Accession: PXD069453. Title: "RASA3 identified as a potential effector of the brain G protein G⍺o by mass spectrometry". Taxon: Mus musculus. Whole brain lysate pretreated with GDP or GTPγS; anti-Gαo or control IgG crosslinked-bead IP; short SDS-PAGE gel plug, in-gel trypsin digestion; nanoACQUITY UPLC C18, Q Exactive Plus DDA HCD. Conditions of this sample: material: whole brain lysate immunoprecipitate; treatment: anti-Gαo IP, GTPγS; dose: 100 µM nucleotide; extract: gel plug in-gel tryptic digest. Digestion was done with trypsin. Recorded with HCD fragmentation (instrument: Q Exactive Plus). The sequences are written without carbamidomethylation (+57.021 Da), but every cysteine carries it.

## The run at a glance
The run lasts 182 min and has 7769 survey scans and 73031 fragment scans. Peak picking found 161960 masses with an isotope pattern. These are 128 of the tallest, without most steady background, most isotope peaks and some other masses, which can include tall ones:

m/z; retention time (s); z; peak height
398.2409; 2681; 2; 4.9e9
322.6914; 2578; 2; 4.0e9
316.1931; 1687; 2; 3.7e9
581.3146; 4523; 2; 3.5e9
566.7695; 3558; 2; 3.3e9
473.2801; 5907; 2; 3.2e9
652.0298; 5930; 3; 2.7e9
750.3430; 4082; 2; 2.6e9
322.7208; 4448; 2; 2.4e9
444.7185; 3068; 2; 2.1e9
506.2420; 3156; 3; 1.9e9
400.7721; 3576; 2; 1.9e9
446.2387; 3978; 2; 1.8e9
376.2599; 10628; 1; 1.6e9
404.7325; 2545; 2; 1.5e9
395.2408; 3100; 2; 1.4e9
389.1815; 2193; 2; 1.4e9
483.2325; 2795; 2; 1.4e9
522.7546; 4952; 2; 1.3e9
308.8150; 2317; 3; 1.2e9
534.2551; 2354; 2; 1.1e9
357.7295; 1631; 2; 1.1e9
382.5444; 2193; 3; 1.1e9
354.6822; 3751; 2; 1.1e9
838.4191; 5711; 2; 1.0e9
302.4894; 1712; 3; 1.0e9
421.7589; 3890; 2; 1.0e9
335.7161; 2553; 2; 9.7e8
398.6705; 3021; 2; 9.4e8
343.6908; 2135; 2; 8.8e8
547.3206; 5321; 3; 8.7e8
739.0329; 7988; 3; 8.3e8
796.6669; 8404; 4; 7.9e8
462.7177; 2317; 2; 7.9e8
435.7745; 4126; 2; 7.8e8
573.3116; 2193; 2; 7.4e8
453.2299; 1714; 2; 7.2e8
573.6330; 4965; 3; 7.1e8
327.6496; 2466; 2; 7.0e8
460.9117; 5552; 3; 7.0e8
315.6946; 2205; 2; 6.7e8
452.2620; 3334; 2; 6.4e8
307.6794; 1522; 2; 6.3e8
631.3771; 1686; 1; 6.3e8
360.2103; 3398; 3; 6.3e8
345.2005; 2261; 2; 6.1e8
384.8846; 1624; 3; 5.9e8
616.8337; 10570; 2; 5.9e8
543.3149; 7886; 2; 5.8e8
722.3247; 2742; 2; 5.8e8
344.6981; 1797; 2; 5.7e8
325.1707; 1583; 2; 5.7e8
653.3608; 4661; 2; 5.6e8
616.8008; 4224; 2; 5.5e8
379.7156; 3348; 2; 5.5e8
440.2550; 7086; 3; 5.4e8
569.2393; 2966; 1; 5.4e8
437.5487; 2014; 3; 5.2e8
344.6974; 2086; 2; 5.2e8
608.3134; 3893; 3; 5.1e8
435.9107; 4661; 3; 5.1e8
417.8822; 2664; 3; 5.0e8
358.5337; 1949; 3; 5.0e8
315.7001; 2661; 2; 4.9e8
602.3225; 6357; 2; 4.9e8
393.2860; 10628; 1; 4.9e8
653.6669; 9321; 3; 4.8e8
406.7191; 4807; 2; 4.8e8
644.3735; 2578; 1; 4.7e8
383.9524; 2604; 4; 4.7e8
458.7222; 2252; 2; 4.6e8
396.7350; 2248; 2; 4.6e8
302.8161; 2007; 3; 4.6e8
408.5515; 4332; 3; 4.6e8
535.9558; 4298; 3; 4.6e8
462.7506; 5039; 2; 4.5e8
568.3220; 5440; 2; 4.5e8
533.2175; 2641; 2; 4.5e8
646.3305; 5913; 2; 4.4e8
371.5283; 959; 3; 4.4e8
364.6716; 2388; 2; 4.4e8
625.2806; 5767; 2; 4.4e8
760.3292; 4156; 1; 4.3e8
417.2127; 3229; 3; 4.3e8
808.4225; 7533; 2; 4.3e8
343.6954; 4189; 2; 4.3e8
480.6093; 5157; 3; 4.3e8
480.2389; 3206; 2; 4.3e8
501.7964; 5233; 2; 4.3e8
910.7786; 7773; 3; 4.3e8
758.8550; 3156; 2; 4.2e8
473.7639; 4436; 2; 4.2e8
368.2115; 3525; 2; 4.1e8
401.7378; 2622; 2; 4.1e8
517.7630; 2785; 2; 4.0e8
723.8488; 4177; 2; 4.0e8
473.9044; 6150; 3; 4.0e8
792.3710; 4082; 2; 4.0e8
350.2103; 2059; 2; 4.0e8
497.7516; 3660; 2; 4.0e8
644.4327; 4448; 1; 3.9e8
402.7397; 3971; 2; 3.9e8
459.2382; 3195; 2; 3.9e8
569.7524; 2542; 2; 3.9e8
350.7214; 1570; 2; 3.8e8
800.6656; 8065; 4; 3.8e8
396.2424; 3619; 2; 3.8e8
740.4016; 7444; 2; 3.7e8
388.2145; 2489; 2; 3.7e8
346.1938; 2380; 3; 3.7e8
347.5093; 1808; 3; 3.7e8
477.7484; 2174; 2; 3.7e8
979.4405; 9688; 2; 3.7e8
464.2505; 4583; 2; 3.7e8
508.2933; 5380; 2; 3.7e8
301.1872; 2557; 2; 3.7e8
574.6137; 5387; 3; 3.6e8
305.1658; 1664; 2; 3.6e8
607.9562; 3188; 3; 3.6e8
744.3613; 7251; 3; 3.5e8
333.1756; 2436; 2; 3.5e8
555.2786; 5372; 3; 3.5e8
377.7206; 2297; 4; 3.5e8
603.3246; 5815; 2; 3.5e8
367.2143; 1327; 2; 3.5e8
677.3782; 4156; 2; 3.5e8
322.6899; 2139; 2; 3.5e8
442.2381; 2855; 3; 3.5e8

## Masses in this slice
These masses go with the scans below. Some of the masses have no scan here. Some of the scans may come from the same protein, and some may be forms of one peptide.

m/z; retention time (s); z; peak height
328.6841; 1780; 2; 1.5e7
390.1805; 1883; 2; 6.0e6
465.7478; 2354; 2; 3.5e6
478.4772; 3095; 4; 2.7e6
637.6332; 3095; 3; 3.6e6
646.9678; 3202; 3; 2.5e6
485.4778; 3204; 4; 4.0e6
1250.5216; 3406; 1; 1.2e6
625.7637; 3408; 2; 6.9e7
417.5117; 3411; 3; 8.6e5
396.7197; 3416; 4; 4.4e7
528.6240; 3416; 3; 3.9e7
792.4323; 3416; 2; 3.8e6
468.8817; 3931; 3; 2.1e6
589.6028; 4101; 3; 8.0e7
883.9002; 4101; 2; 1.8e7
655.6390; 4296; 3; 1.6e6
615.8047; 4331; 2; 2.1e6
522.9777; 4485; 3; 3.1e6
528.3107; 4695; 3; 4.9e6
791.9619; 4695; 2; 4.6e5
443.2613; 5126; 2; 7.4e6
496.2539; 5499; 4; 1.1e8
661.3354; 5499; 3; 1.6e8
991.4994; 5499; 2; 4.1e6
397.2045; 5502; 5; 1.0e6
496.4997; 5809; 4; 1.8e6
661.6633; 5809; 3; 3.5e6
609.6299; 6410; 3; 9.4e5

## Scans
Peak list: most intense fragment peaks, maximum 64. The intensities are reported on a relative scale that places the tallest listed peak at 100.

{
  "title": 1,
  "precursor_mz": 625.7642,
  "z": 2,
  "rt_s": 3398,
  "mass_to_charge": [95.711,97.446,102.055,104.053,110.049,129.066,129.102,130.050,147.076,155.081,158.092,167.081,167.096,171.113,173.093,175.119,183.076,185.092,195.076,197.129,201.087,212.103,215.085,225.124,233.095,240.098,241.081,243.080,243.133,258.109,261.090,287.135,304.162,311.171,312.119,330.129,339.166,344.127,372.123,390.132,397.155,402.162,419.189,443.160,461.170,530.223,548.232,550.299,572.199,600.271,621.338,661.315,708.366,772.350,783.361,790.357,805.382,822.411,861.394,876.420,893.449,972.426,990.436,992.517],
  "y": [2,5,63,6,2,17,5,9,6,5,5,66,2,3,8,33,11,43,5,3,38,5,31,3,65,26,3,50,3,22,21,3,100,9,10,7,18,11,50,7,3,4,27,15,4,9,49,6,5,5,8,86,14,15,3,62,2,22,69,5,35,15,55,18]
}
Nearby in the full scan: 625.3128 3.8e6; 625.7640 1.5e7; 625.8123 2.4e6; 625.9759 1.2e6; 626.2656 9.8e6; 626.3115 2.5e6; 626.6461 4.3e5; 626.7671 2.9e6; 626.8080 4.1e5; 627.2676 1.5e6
Top candidate: EMEAELEDER - almost certain
Matched peaks:
mz,ion
102.06,a1+
104.05,imm(M)
158.09,y1-NH3+
173.09,int EA-CO
175.12,y1+
183.08,int EA-H2O
201.09,int EA
225.12,int EL-H2O
233.10,a2+
243.08,b2-H2O+
243.13,int EL
261.09,b2+
287.14,y2-NH3+
304.16,y2+
312.12,int EAE-H2O
330.13,int EAE
372.12,b3-H2O+
390.13,b3+
402.16,y3-NH3+
419.19,y3+
443.16,b4-H2O+
461.17,b4+
530.22,y4-H2O+
548.23,y4+
572.20,b5-H2O+
661.32,y5+
772.35,y6-H2O+
790.36,y6+
861.39,y7+
972.43,y8-H2O+
990.44,y8+

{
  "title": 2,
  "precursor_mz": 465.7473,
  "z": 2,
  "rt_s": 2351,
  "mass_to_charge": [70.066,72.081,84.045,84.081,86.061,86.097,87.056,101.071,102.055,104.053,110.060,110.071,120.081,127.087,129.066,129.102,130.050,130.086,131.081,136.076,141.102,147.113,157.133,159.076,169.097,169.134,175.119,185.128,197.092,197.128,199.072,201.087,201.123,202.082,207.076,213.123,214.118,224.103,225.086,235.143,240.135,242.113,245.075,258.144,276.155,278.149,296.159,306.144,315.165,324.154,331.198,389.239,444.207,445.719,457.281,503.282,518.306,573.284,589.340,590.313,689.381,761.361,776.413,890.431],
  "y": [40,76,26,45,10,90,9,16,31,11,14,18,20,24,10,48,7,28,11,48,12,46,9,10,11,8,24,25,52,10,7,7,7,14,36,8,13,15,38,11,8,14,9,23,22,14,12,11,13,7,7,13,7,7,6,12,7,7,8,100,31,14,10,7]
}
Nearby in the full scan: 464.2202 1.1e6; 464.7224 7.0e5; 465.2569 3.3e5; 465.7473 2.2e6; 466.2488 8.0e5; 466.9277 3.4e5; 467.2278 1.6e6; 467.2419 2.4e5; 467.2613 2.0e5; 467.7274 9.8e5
Top candidate: (+26)-QSVSNLEK - highly likely
Matched peaks:
mz,ion
72.08,imm(V)
84.05,imm(E-H2O)
84.08,imm(K-NH3)
86.10,imm(L/I)
87.06,imm(N)
101.07,imm(Q)
102.06,imm(E)
127.09,a1+
129.10,y1-H2O+
130.09,y1-NH3+
147.11,y1+
202.08,int SN
214.12,a2+
224.10,b2-H2O+
225.09,b2-NH3+
242.11,b2+
258.14,y2-H2O+
276.16,y2+
315.17,int SNL
324.15,b3-NH3+
389.24,y3+
444.21,int SNLE
503.28,y4+
573.28,y5-NH3+
590.31,y5+
689.38,y6+
776.41,y7+

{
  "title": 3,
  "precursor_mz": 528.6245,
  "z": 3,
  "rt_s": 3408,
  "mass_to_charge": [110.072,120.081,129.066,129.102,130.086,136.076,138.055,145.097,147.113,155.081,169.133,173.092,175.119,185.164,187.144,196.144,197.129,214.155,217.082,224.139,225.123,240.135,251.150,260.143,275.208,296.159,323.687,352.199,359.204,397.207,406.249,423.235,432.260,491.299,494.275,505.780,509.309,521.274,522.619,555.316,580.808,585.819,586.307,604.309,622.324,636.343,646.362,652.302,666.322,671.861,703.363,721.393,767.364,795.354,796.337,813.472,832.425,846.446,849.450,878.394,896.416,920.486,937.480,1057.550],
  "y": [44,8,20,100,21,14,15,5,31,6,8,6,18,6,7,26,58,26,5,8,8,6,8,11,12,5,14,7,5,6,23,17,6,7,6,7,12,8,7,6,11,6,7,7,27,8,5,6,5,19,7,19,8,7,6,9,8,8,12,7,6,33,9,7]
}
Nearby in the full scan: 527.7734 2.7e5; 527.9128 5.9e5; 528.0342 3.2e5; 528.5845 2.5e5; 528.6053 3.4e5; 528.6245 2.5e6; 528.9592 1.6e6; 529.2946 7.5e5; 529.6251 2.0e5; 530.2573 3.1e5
Top candidate: QIATLHAQVTDMKK - almost certain
Matched peaks:
mz,ion
110.07,imm(H)
129.10,y1-H2O+
130.09,y1-NH3+
145.10,int AT-CO
147.11,y1+
155.08,int AT-H2O
173.09,int AT
214.16,a2+
217.08,int TD
224.14,b2-H2O+
225.12,b2-NH3+
251.15,int LH
260.14,int MK
275.21,y2+
296.16,b3-NH3+
323.69,b6-H2O++
352.20,int TLH
359.20,b7-H2O++
397.21,b4-NH3+
406.25,y3+
423.24,b8-H2O++
509.31,b5-H2O+
521.27,y4+
522.62,p-H2O+++
580.81,b11-H2O++
585.82,y10++
604.31,y5-H2O+
622.32,y5+
636.34,y11++
646.36,b6-H2O+
671.86,y12++
721.39,y6+
832.43,y7-NH3+
846.45,b8-NH3+
849.45,y7+
920.49,y8+
1057.55,y9+

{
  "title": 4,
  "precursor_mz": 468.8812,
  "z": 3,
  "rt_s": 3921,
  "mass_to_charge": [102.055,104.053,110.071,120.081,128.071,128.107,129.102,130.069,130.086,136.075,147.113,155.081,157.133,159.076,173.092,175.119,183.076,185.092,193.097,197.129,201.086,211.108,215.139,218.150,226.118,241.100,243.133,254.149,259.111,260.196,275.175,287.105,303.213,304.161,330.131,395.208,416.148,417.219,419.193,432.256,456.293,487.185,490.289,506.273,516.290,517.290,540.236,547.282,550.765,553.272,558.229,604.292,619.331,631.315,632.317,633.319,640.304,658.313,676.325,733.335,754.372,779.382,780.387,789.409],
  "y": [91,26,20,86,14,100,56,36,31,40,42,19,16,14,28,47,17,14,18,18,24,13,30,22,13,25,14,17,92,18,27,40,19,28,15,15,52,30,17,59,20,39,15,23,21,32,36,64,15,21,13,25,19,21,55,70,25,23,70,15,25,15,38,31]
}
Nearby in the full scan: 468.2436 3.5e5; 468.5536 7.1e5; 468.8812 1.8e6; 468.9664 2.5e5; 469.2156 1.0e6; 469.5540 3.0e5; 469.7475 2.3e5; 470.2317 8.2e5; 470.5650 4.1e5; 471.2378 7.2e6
Top candidate: (+26)-EMEAELEDERK - highly likely
Matched peaks:
mz,ion
102.06,imm(E)
104.05,imm(M)
128.07,a1+
129.10,y1-H2O+
130.09,y1-NH3+
147.11,y1+
259.11,a2+
287.11,b2+
303.21,y2+
330.13,int EAE
395.21,y6++
416.15,b3+
432.26,y3+
487.19,b4+
547.28,y4+
550.77,y9-H2O++
658.31,y5-H2O+
676.33,y5+
789.41,y6+

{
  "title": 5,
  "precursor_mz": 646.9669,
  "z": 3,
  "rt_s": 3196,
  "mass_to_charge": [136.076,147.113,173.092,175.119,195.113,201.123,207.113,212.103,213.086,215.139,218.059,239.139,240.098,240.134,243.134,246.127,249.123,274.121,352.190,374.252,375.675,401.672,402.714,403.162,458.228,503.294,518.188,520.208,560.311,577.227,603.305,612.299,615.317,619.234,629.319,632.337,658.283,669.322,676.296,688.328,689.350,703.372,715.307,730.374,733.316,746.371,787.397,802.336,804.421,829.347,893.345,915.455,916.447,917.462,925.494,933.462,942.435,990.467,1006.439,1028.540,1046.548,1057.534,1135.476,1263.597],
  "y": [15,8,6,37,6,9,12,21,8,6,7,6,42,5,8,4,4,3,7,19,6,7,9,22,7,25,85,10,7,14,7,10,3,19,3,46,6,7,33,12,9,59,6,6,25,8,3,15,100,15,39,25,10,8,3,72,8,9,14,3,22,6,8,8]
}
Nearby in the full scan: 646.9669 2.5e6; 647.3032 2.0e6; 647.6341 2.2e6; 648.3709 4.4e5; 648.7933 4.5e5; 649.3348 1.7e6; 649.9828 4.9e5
Top candidate: KM(ox)EDGVGCLETAEEAKR - almost certain
Matched peaks:
mz,ion
173.09,int TA
175.12,y1+
215.14,int LE-CO
218.06,int GC
243.13,int LE
246.13,int CL-CO
274.12,int CL
352.19,y6++
374.25,y3+
402.71,y7++
403.16,int CLE
458.23,y8-H2O++
503.29,y4+
520.21,b4+
577.23,b5+
612.30,b6-CH4SO+
632.34,y5+
658.28,b6-H2O+
669.32,b7-CH4SO+
676.30,b6+
703.37,y6+
715.31,b7-H2O+
733.32,b7+
787.40,y7-NH3+
804.42,y7+
829.35,b8-CH4SO+
893.35,b8+
915.46,y8-H2O+
933.46,y8+
942.44,b9-CH4SO+
1006.44,b9+
1028.54,y9-H2O+
1046.55,y9+
1135.48,b10+
1263.60,y11+

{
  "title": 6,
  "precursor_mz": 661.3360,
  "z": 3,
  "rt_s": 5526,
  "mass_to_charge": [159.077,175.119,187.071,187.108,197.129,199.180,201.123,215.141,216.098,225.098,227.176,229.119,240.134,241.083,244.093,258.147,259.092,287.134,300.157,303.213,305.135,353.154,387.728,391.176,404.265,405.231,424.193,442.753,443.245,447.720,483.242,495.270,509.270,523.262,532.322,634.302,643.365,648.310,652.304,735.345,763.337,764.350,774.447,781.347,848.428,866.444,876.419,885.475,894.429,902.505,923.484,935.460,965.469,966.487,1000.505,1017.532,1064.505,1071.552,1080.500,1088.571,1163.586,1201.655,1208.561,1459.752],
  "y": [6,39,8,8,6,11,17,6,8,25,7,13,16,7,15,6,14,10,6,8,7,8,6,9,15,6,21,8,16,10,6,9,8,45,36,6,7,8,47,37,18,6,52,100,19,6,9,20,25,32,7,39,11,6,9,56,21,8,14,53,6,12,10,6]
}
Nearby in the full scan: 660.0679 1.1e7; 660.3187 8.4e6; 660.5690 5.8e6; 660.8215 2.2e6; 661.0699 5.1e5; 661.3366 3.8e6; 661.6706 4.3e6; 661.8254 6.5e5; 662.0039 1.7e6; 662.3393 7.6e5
Top candidate: HSQAVEELADQLEQTKR - almost certain
Matched peaks:
mz,ion
159.08,int AD-CO
175.12,y1+
187.07,int AD
201.12,int VE-CO
216.10,int SQ
225.10,b2+
229.12,int VE
241.08,int EE-H2O
244.09,int DQ
258.15,y4-NH3++
259.09,int EE
287.13,int SQA
300.16,int AVE
303.21,y2+
353.15,b3+
387.73,y6++
391.18,b7++
404.27,y3+
424.19,b4+
442.75,y7-H2O++
443.25,y7-NH3++
447.72,b8++
483.24,b9++
495.27,a5+
509.27,y8++
523.26,b5+
532.32,y4+
652.30,b6+
763.34,b7-H2O+
774.45,y6+
781.35,b7+
876.42,b8-H2O+
885.48,y7-NH3+
894.43,b8+
902.51,y7+
965.47,b9+
1000.51,y8-NH3+
1017.53,y8+
1071.55,y9-NH3+
1080.50,b10+
1088.57,y9+
1201.66,y10+
1208.56,b11+
1459.75,y12+

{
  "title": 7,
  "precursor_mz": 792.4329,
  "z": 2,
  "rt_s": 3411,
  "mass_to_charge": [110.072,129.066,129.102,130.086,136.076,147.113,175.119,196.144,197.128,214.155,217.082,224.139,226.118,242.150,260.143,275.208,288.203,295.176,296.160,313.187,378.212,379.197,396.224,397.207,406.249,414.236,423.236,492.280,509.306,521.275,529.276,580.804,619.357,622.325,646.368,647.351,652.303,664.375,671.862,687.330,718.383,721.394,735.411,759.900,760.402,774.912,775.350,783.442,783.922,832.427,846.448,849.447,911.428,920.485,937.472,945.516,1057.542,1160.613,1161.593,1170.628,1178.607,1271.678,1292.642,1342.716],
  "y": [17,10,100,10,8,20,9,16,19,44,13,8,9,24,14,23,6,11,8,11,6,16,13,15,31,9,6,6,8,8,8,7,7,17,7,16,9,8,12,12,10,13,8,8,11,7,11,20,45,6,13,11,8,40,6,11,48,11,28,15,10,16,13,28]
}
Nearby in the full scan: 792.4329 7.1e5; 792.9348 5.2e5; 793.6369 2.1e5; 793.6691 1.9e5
Same neutral mass as scan 3, at another charge and at about the same time. The peaks in common include that scan's y3+, y4+, y5+, y6+, y7+, y8+, y9+ and y12++.
Top candidate: QIATLHAQVTDMKK - almost certain
Matched peaks:
mz,ion
110.07,imm(H)
129.10,y1-H2O+
130.09,y1-NH3+
147.11,y1+
214.16,a2+
217.08,int TD
224.14,b2-H2O+
242.15,b2+
260.14,int MK
275.21,y2+
295.18,b3-H2O+
296.16,b3-NH3+
313.19,b3+
396.22,b4-H2O+
397.21,b4-NH3+
406.25,y3+
414.24,b4+
423.24,b8-H2O++
509.31,b5-H2O+
521.28,y4+
529.28,y9++
580.80,b11-H2O++
622.33,y5+
646.37,b6-H2O+
647.35,b6-NH3+
664.38,b6+
671.86,y12++
718.38,b7-NH3+
721.39,y6+
735.41,b7+
783.92,p-NH3++
832.43,y7-NH3+
846.45,b8-NH3+
849.45,y7+
920.49,y8+
945.52,b9-NH3+
1057.54,y9+
1160.61,b11-H2O+
1161.59,b11-NH3+
1170.63,y10+
1178.61,b11+
1271.68,y11+
1292.64,b12-NH3+
1342.72,y12+

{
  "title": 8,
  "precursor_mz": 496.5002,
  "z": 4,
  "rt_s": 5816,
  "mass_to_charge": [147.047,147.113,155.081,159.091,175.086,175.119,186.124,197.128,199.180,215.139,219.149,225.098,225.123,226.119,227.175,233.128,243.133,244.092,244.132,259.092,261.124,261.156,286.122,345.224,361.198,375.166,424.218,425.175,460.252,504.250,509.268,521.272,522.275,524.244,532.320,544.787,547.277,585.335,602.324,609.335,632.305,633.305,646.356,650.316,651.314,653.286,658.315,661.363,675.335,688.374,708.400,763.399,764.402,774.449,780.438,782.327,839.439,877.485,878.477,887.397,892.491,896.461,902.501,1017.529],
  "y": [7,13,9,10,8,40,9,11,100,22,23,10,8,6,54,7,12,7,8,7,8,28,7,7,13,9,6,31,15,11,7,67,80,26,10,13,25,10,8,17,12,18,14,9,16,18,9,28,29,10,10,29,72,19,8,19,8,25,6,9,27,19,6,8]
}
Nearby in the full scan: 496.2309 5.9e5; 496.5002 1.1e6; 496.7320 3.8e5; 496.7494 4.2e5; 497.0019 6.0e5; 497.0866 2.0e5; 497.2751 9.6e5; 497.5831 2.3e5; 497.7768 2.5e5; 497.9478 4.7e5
Compared with scan 6, the neutral mass is about 0.99 Da heavier. The peaks in common include that scan's b2+, y1+, y4+, y6+, y7+, y8+ and y8++. Shifted by that mass: scan 6's b4+ to 425.18, b5+ to 524.24, b6+ to 653.29, b7+ to 782.33.
Top candidate: HSQ(deam)AVEELADQLEQTKR - highly likely
Matched peaks:
mz,ion
175.12,y1+
225.10,b2+
425.18,b4+
509.27,y8++
524.24,b5+
532.32,y4+
544.79,y9++
653.29,b6+
661.36,y5+
774.45,y6+
782.33,b7+
902.50,y7+
1017.53,y8+

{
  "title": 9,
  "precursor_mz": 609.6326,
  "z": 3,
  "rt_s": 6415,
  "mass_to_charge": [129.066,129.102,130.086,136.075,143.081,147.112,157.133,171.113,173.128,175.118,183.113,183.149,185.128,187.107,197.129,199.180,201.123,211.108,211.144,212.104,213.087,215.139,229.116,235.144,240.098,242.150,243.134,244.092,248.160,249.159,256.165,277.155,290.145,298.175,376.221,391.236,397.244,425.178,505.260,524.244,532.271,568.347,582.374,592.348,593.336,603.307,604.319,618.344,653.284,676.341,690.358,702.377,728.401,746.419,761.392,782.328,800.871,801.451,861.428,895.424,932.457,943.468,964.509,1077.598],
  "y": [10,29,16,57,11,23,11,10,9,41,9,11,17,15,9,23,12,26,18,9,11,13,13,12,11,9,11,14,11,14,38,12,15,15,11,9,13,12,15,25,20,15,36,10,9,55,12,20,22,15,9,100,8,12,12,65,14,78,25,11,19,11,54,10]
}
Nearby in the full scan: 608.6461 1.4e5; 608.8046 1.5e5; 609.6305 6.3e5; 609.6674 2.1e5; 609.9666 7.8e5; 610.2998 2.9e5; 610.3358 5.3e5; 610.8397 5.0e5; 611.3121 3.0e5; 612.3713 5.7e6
Against scan 8, the neutral mass is about 156.10 Da lighter. The peaks in common include that scan's b4+, b5+, b6+ and b7+. Moved by the same mass: scan 8's y4+ to 376.22 (y3+ here), y5+ to 505.26 (y4+ here), y6+ to 618.34 (y5+ here), y8+ to 861.43 (y7+ here).
Top candidate: HSQ(deam)AVEELADQLEQTK - highly likely
Matched peaks:
mz,ion
129.10,y1-H2O+
130.09,y1-NH3+
147.11,y1+
248.16,y2+
376.22,y3+
425.18,b4+
505.26,y4+
524.24,b5+
618.34,y5+
653.28,b6+
728.40,y6-H2O+
782.33,b7+
861.43,y7+
895.42,b8+
932.46,y8+

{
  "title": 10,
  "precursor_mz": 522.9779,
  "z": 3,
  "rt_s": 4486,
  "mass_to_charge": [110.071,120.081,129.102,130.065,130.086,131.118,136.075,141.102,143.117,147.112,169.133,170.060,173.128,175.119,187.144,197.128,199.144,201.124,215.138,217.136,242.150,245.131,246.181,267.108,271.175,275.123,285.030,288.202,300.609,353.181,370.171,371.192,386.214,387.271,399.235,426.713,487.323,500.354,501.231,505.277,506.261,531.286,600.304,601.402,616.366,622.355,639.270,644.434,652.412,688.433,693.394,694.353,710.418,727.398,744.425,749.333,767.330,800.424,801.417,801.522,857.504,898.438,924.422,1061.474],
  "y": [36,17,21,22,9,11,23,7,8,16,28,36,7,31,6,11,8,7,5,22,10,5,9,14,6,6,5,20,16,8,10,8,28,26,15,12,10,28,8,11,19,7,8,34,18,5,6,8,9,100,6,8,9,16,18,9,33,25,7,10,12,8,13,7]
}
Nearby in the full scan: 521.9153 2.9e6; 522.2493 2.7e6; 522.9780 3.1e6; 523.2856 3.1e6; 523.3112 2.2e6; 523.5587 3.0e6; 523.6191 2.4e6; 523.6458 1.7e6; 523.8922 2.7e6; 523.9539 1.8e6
Top candidate: no confident match

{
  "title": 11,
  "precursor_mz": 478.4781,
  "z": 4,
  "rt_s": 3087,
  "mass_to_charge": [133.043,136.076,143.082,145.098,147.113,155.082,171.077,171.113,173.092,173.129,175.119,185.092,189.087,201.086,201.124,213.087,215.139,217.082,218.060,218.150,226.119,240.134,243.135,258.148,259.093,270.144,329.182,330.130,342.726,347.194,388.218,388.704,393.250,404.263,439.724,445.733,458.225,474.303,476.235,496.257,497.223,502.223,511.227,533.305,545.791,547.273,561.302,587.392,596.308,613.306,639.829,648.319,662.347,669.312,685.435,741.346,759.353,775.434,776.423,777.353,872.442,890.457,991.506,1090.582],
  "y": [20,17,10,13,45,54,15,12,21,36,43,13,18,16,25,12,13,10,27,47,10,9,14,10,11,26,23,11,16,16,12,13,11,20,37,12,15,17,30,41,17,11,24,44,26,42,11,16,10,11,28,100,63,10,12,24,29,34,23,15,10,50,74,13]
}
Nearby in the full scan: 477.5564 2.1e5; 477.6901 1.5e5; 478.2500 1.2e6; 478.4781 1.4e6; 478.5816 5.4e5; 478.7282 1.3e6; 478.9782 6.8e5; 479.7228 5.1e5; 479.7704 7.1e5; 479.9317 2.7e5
Top candidate: KKM(ox)EDGVGCLETAEEAK - almost certain
Matched peaks:
mz,ion
133.04,imm(C(cam))
147.11,y1+
201.12,y2-NH3+
218.15,y2+
329.18,y3-H2O+
330.13,int AEE
347.19,y3+
458.23,y4-H2O+
476.24,y4+
502.22,b9-H2O++
511.23,b9++
547.27,y5+
648.32,y6+
759.35,y7-H2O+
872.44,y8-H2O+
Further peaks fit a co-eluting peptide: GPSTVTDLEETKR [z=3] - b2+ 155.08, y1+ 175.12, y3+ 404.26, y4+ 533.31, y5+ 662.35, y6+ 775.43, y7+ 890.46, y8+ 991.51

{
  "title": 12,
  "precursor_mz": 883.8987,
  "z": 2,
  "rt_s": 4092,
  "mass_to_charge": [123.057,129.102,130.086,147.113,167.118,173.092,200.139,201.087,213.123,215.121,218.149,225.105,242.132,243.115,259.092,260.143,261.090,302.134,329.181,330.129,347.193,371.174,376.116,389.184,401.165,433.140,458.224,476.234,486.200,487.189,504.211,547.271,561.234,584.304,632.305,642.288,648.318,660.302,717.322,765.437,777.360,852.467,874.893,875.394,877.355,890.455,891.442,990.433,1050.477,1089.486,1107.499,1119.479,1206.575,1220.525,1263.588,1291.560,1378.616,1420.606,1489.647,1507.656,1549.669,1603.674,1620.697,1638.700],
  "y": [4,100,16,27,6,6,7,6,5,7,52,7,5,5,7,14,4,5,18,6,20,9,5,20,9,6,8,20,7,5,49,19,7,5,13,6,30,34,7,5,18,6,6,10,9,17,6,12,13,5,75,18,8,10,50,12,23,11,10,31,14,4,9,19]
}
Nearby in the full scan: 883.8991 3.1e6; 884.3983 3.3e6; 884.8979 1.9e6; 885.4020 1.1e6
Compared with scan 11, this peptide measures about 144.10 Da lighter. Recurring here: scan 11's y1+, y2+, y3+, y4+, y5+ and y6+.
Top candidate: KMEDGVGCLETAEEAK - almost certain
Matched peaks:
mz,ion
129.10,y1-H2O+
130.09,y1-NH3+
147.11,y1+
173.09,int TA
200.14,y2-H2O+
201.09,int AE
218.15,y2+
242.13,b2-H2O+
243.12,b2-NH3+
259.09,int EE
260.14,b2+
261.09,int ME
302.13,int ETA
329.18,y3-H2O+
330.13,int AEE
347.19,y3+
371.17,b3-H2O+
376.12,int MED
389.18,b3+
401.17,int EDGV
433.14,int MEDG
458.22,y4-H2O+
476.23,y4+
486.20,b4-H2O+
487.19,b4-NH3+
504.21,b4+
547.27,y5+
561.23,b5+
632.31,a6+
642.29,b6-H2O+
648.32,y6+
660.30,b6+
717.32,b7+
777.36,y7+
874.89,p-H2O++
875.39,p-NH3++
877.36,b8+
890.46,y8+
990.43,b9+
1050.48,y9+
1089.49,y10-H2O+
1107.50,y10+
1119.48,b10+
1206.58,y11+
1220.53,b11+
1263.59,y12+
1291.56,b12+
1378.62,y13+
1420.61,b13+
1489.65,y14-H2O+
1507.66,y14+
1603.67,b15-NH3+
1620.70,b15+
1638.70,y15+

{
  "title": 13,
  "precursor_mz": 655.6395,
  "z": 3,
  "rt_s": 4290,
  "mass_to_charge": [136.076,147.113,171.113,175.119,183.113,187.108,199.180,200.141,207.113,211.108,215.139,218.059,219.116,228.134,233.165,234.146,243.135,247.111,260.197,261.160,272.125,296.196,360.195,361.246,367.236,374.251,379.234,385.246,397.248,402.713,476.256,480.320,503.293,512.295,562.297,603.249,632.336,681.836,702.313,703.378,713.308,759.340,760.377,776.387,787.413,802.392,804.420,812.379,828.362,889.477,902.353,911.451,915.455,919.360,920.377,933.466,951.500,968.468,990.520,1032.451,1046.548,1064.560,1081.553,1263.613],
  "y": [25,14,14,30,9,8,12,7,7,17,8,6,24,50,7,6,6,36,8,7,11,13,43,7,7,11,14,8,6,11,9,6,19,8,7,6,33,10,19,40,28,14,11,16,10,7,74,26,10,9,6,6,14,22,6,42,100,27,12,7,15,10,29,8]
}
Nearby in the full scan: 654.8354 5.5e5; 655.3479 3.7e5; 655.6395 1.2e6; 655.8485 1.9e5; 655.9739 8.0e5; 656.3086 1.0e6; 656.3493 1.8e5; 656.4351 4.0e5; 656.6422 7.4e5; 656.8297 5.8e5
Relative to scan 5, the neutral mass is about 26.02 Da heavier. Shared peaks include scan 5's y4+, y5+, y6+, y7+, y7++, y8+, y9+ and y11+. Shifted by that mass: scan 5's b5+ to 603.25, b6+ to 702.31, b7+ to 759.34, b8+ to 919.36, b9+ to 1032.45.
Top candidate: (ac)-KMEDGVGCLETAEEAKR - highly likely
Matched peaks:
mz,ion
171.11,b1+
175.12,y1+
272.13,int DGV
374.25,y3+
402.71,y7++
503.29,y4+
603.25,b5+
632.34,y5+
681.84,y12++
702.31,b6+
703.38,y6+
759.34,b7+
804.42,y7+
915.46,y8-H2O+
919.36,b8+
933.47,y8+
1032.45,b9+
1046.55,y9+
1263.61,y11+

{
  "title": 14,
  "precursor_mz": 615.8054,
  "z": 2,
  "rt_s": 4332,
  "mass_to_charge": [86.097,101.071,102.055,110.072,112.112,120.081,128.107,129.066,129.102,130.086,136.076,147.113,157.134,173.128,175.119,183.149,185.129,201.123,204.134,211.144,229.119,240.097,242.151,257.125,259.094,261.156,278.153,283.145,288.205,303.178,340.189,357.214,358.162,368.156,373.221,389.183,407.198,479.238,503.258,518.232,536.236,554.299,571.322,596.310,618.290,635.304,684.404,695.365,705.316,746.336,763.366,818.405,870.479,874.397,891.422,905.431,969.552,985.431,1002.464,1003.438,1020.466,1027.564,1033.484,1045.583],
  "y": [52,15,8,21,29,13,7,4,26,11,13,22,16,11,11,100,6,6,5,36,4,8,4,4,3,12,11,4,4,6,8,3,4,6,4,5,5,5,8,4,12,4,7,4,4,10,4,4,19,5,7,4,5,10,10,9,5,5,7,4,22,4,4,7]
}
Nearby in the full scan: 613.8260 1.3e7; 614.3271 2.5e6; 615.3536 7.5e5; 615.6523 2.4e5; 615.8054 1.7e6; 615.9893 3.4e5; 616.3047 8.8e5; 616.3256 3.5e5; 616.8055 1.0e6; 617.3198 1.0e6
Top candidate: (+26)-ALEQQVEEMK - more likely than not
Matched peaks:
mz,ion
86.10,imm(L/I)
101.07,imm(Q)
102.06,imm(E)
129.10,y1-H2O+
130.09,y1-NH3+
147.11,y1+
183.15,a2+
201.12,int VE-CO
211.14,b2+
229.12,int VE
257.13,int QQ
259.09,int EE
278.15,y2+
340.19,b3+
358.16,int VEE
389.18,y3-H2O+
407.20,y3+
518.23,y4-H2O+
536.24,y4+
596.31,b5+
618.29,y5-NH3+
635.30,y5+
695.37,b6+
746.34,y6-NH3+
763.37,y6+
874.40,y7-NH3+
891.42,y7+
1002.46,y8-H2O+
1003.44,y8-NH3+
1020.47,y8+

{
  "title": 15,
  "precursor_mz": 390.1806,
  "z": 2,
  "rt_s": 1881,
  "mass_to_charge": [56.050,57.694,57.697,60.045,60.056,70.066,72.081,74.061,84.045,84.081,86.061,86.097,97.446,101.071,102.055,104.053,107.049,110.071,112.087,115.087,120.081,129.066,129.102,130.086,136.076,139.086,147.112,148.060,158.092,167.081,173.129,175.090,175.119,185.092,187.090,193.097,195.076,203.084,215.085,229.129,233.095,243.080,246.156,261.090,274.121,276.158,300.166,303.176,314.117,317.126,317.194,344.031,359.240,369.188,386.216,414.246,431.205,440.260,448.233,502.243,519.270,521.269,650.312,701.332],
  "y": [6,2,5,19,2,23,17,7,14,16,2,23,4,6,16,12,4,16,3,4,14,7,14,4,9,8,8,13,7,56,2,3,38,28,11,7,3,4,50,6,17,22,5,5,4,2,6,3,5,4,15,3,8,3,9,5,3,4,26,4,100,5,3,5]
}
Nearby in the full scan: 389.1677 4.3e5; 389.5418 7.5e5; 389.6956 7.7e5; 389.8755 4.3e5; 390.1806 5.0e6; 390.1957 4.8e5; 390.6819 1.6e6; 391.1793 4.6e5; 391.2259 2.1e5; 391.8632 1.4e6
Top candidate: (ac)-SMAMAAR - highly likely
Matched peaks:
mz,ion
60.05,imm(S)
102.06,a1+
104.05,imm(M)
112.09,imm(R-NH3)
158.09,y1-NH3+
175.12,y1+
229.13,y2-NH3+
233.10,a2+
243.08,b2-H2O+
246.16,y2+
261.09,b2+
274.12,int AMA
300.17,y3-NH3+
314.12,b3-H2O+
317.19,y3+
431.21,y4-NH3+
448.23,y4+
502.24,y5-NH3+
519.27,y5+
650.31,y6+

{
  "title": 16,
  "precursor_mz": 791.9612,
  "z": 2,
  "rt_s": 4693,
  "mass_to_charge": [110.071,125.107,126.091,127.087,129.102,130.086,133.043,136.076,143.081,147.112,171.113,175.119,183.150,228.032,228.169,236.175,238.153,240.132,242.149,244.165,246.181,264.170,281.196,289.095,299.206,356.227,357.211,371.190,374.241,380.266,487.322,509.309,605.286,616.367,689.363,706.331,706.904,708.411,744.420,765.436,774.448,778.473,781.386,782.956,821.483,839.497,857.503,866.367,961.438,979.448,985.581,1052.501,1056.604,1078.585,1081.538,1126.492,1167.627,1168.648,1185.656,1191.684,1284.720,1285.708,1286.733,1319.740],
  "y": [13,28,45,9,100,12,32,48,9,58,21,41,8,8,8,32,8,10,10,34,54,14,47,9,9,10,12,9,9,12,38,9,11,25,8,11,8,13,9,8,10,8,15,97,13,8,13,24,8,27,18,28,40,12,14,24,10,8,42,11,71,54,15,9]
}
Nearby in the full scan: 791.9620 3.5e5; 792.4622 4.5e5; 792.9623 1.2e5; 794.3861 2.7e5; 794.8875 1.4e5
Top candidate: (ac)-KKVEAQLQELQVK - highly likely
Matched peaks:
mz,ion
129.10,y1-H2O+
130.09,y1-NH3+
147.11,y1+
171.11,b1+
228.17,y2-H2O+
242.15,int QL
246.18,y2+
281.20,b2-H2O+
299.21,b2+
356.23,y3-H2O+
357.21,y3-NH3+
371.19,int LQE
374.24,y3+
380.27,b3-H2O+
487.32,y4+
509.31,b4-H2O+
616.37,y5+
706.90,y12++
708.41,b6-H2O+
744.42,y6+
782.96,p-H2O++
821.48,b7-H2O+
839.50,b7+
857.50,y7+
985.58,y8+
1056.60,y9+
1078.59,b9-H2O+
1167.63,y10-H2O+
1185.66,y10+
1191.68,b10-H2O+
1284.72,y11+
1319.74,b11-H2O+

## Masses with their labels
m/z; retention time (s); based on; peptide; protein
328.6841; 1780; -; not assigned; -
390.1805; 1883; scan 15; (ac)-SMAMAAR; Myh9
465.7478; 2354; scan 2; (+26)-QSVSNLEK; Myh9
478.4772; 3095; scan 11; KKM(ox)EDGVGCLETAEEAK; Myh9
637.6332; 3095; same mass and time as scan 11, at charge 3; KKM(ox)EDGVGCLETAEEAK; Myh9
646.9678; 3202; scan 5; KM(ox)EDGVGCLETAEEAKR; Myh9
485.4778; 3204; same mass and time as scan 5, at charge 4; KM(ox)EDGVGCLETAEEAKR; Myh9
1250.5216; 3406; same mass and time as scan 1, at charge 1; EMEAELEDER; Myh9
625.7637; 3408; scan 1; EMEAELEDER; Myh9
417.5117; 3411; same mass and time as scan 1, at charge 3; EMEAELEDER; Myh9
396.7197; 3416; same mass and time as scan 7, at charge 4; QIATLHAQVTDMKK; Myh9
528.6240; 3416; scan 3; QIATLHAQVTDMKK; Myh9
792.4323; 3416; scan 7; QIATLHAQVTDMKK; Myh9
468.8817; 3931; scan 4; (+26)-EMEAELEDERK; Myh9
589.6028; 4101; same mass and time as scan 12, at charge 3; KMEDGVGCLETAEEAK; Myh9
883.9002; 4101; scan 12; KMEDGVGCLETAEEAK; Myh9
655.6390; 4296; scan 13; (ac)-KMEDGVGCLETAEEAKR; Myh9
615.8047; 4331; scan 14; (+26)-ALEQQVEEMK (uncertain); Myh9, if the peptide is right
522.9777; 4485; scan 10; not assigned; -
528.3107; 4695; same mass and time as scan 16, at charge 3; (ac)-KKVEAQLQELQVK; Myh9
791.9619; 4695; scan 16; (ac)-KKVEAQLQELQVK; Myh9
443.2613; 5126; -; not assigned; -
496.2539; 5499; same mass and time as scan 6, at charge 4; HSQAVEELADQLEQTKR; Myh9
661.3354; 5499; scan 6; HSQAVEELADQLEQTKR; Myh9
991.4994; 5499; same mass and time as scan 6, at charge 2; HSQAVEELADQLEQTKR; Myh9
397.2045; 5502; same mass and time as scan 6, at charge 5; HSQAVEELADQLEQTKR; Myh9
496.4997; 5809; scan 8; HSQ(deam)AVEELADQLEQTKR; Myh9
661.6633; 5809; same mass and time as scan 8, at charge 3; HSQ(deam)AVEELADQLEQTKR; Myh9
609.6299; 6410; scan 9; HSQ(deam)AVEELADQLEQTK; Myh9

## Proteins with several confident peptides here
- Scans 1, 2, 3, 4, 5, 6, 7, 8, 9, 11, 12, 13, 15 and 16: 11 peptides of Myosin-9 (Myh9, Q8VDD5). These scans cover residues 1194-1210, 1248-1260, 1358-1388, 1434-1441, 1593-1603 and 1606-1612 of its 1960 residues. Scan 14 may belong here too.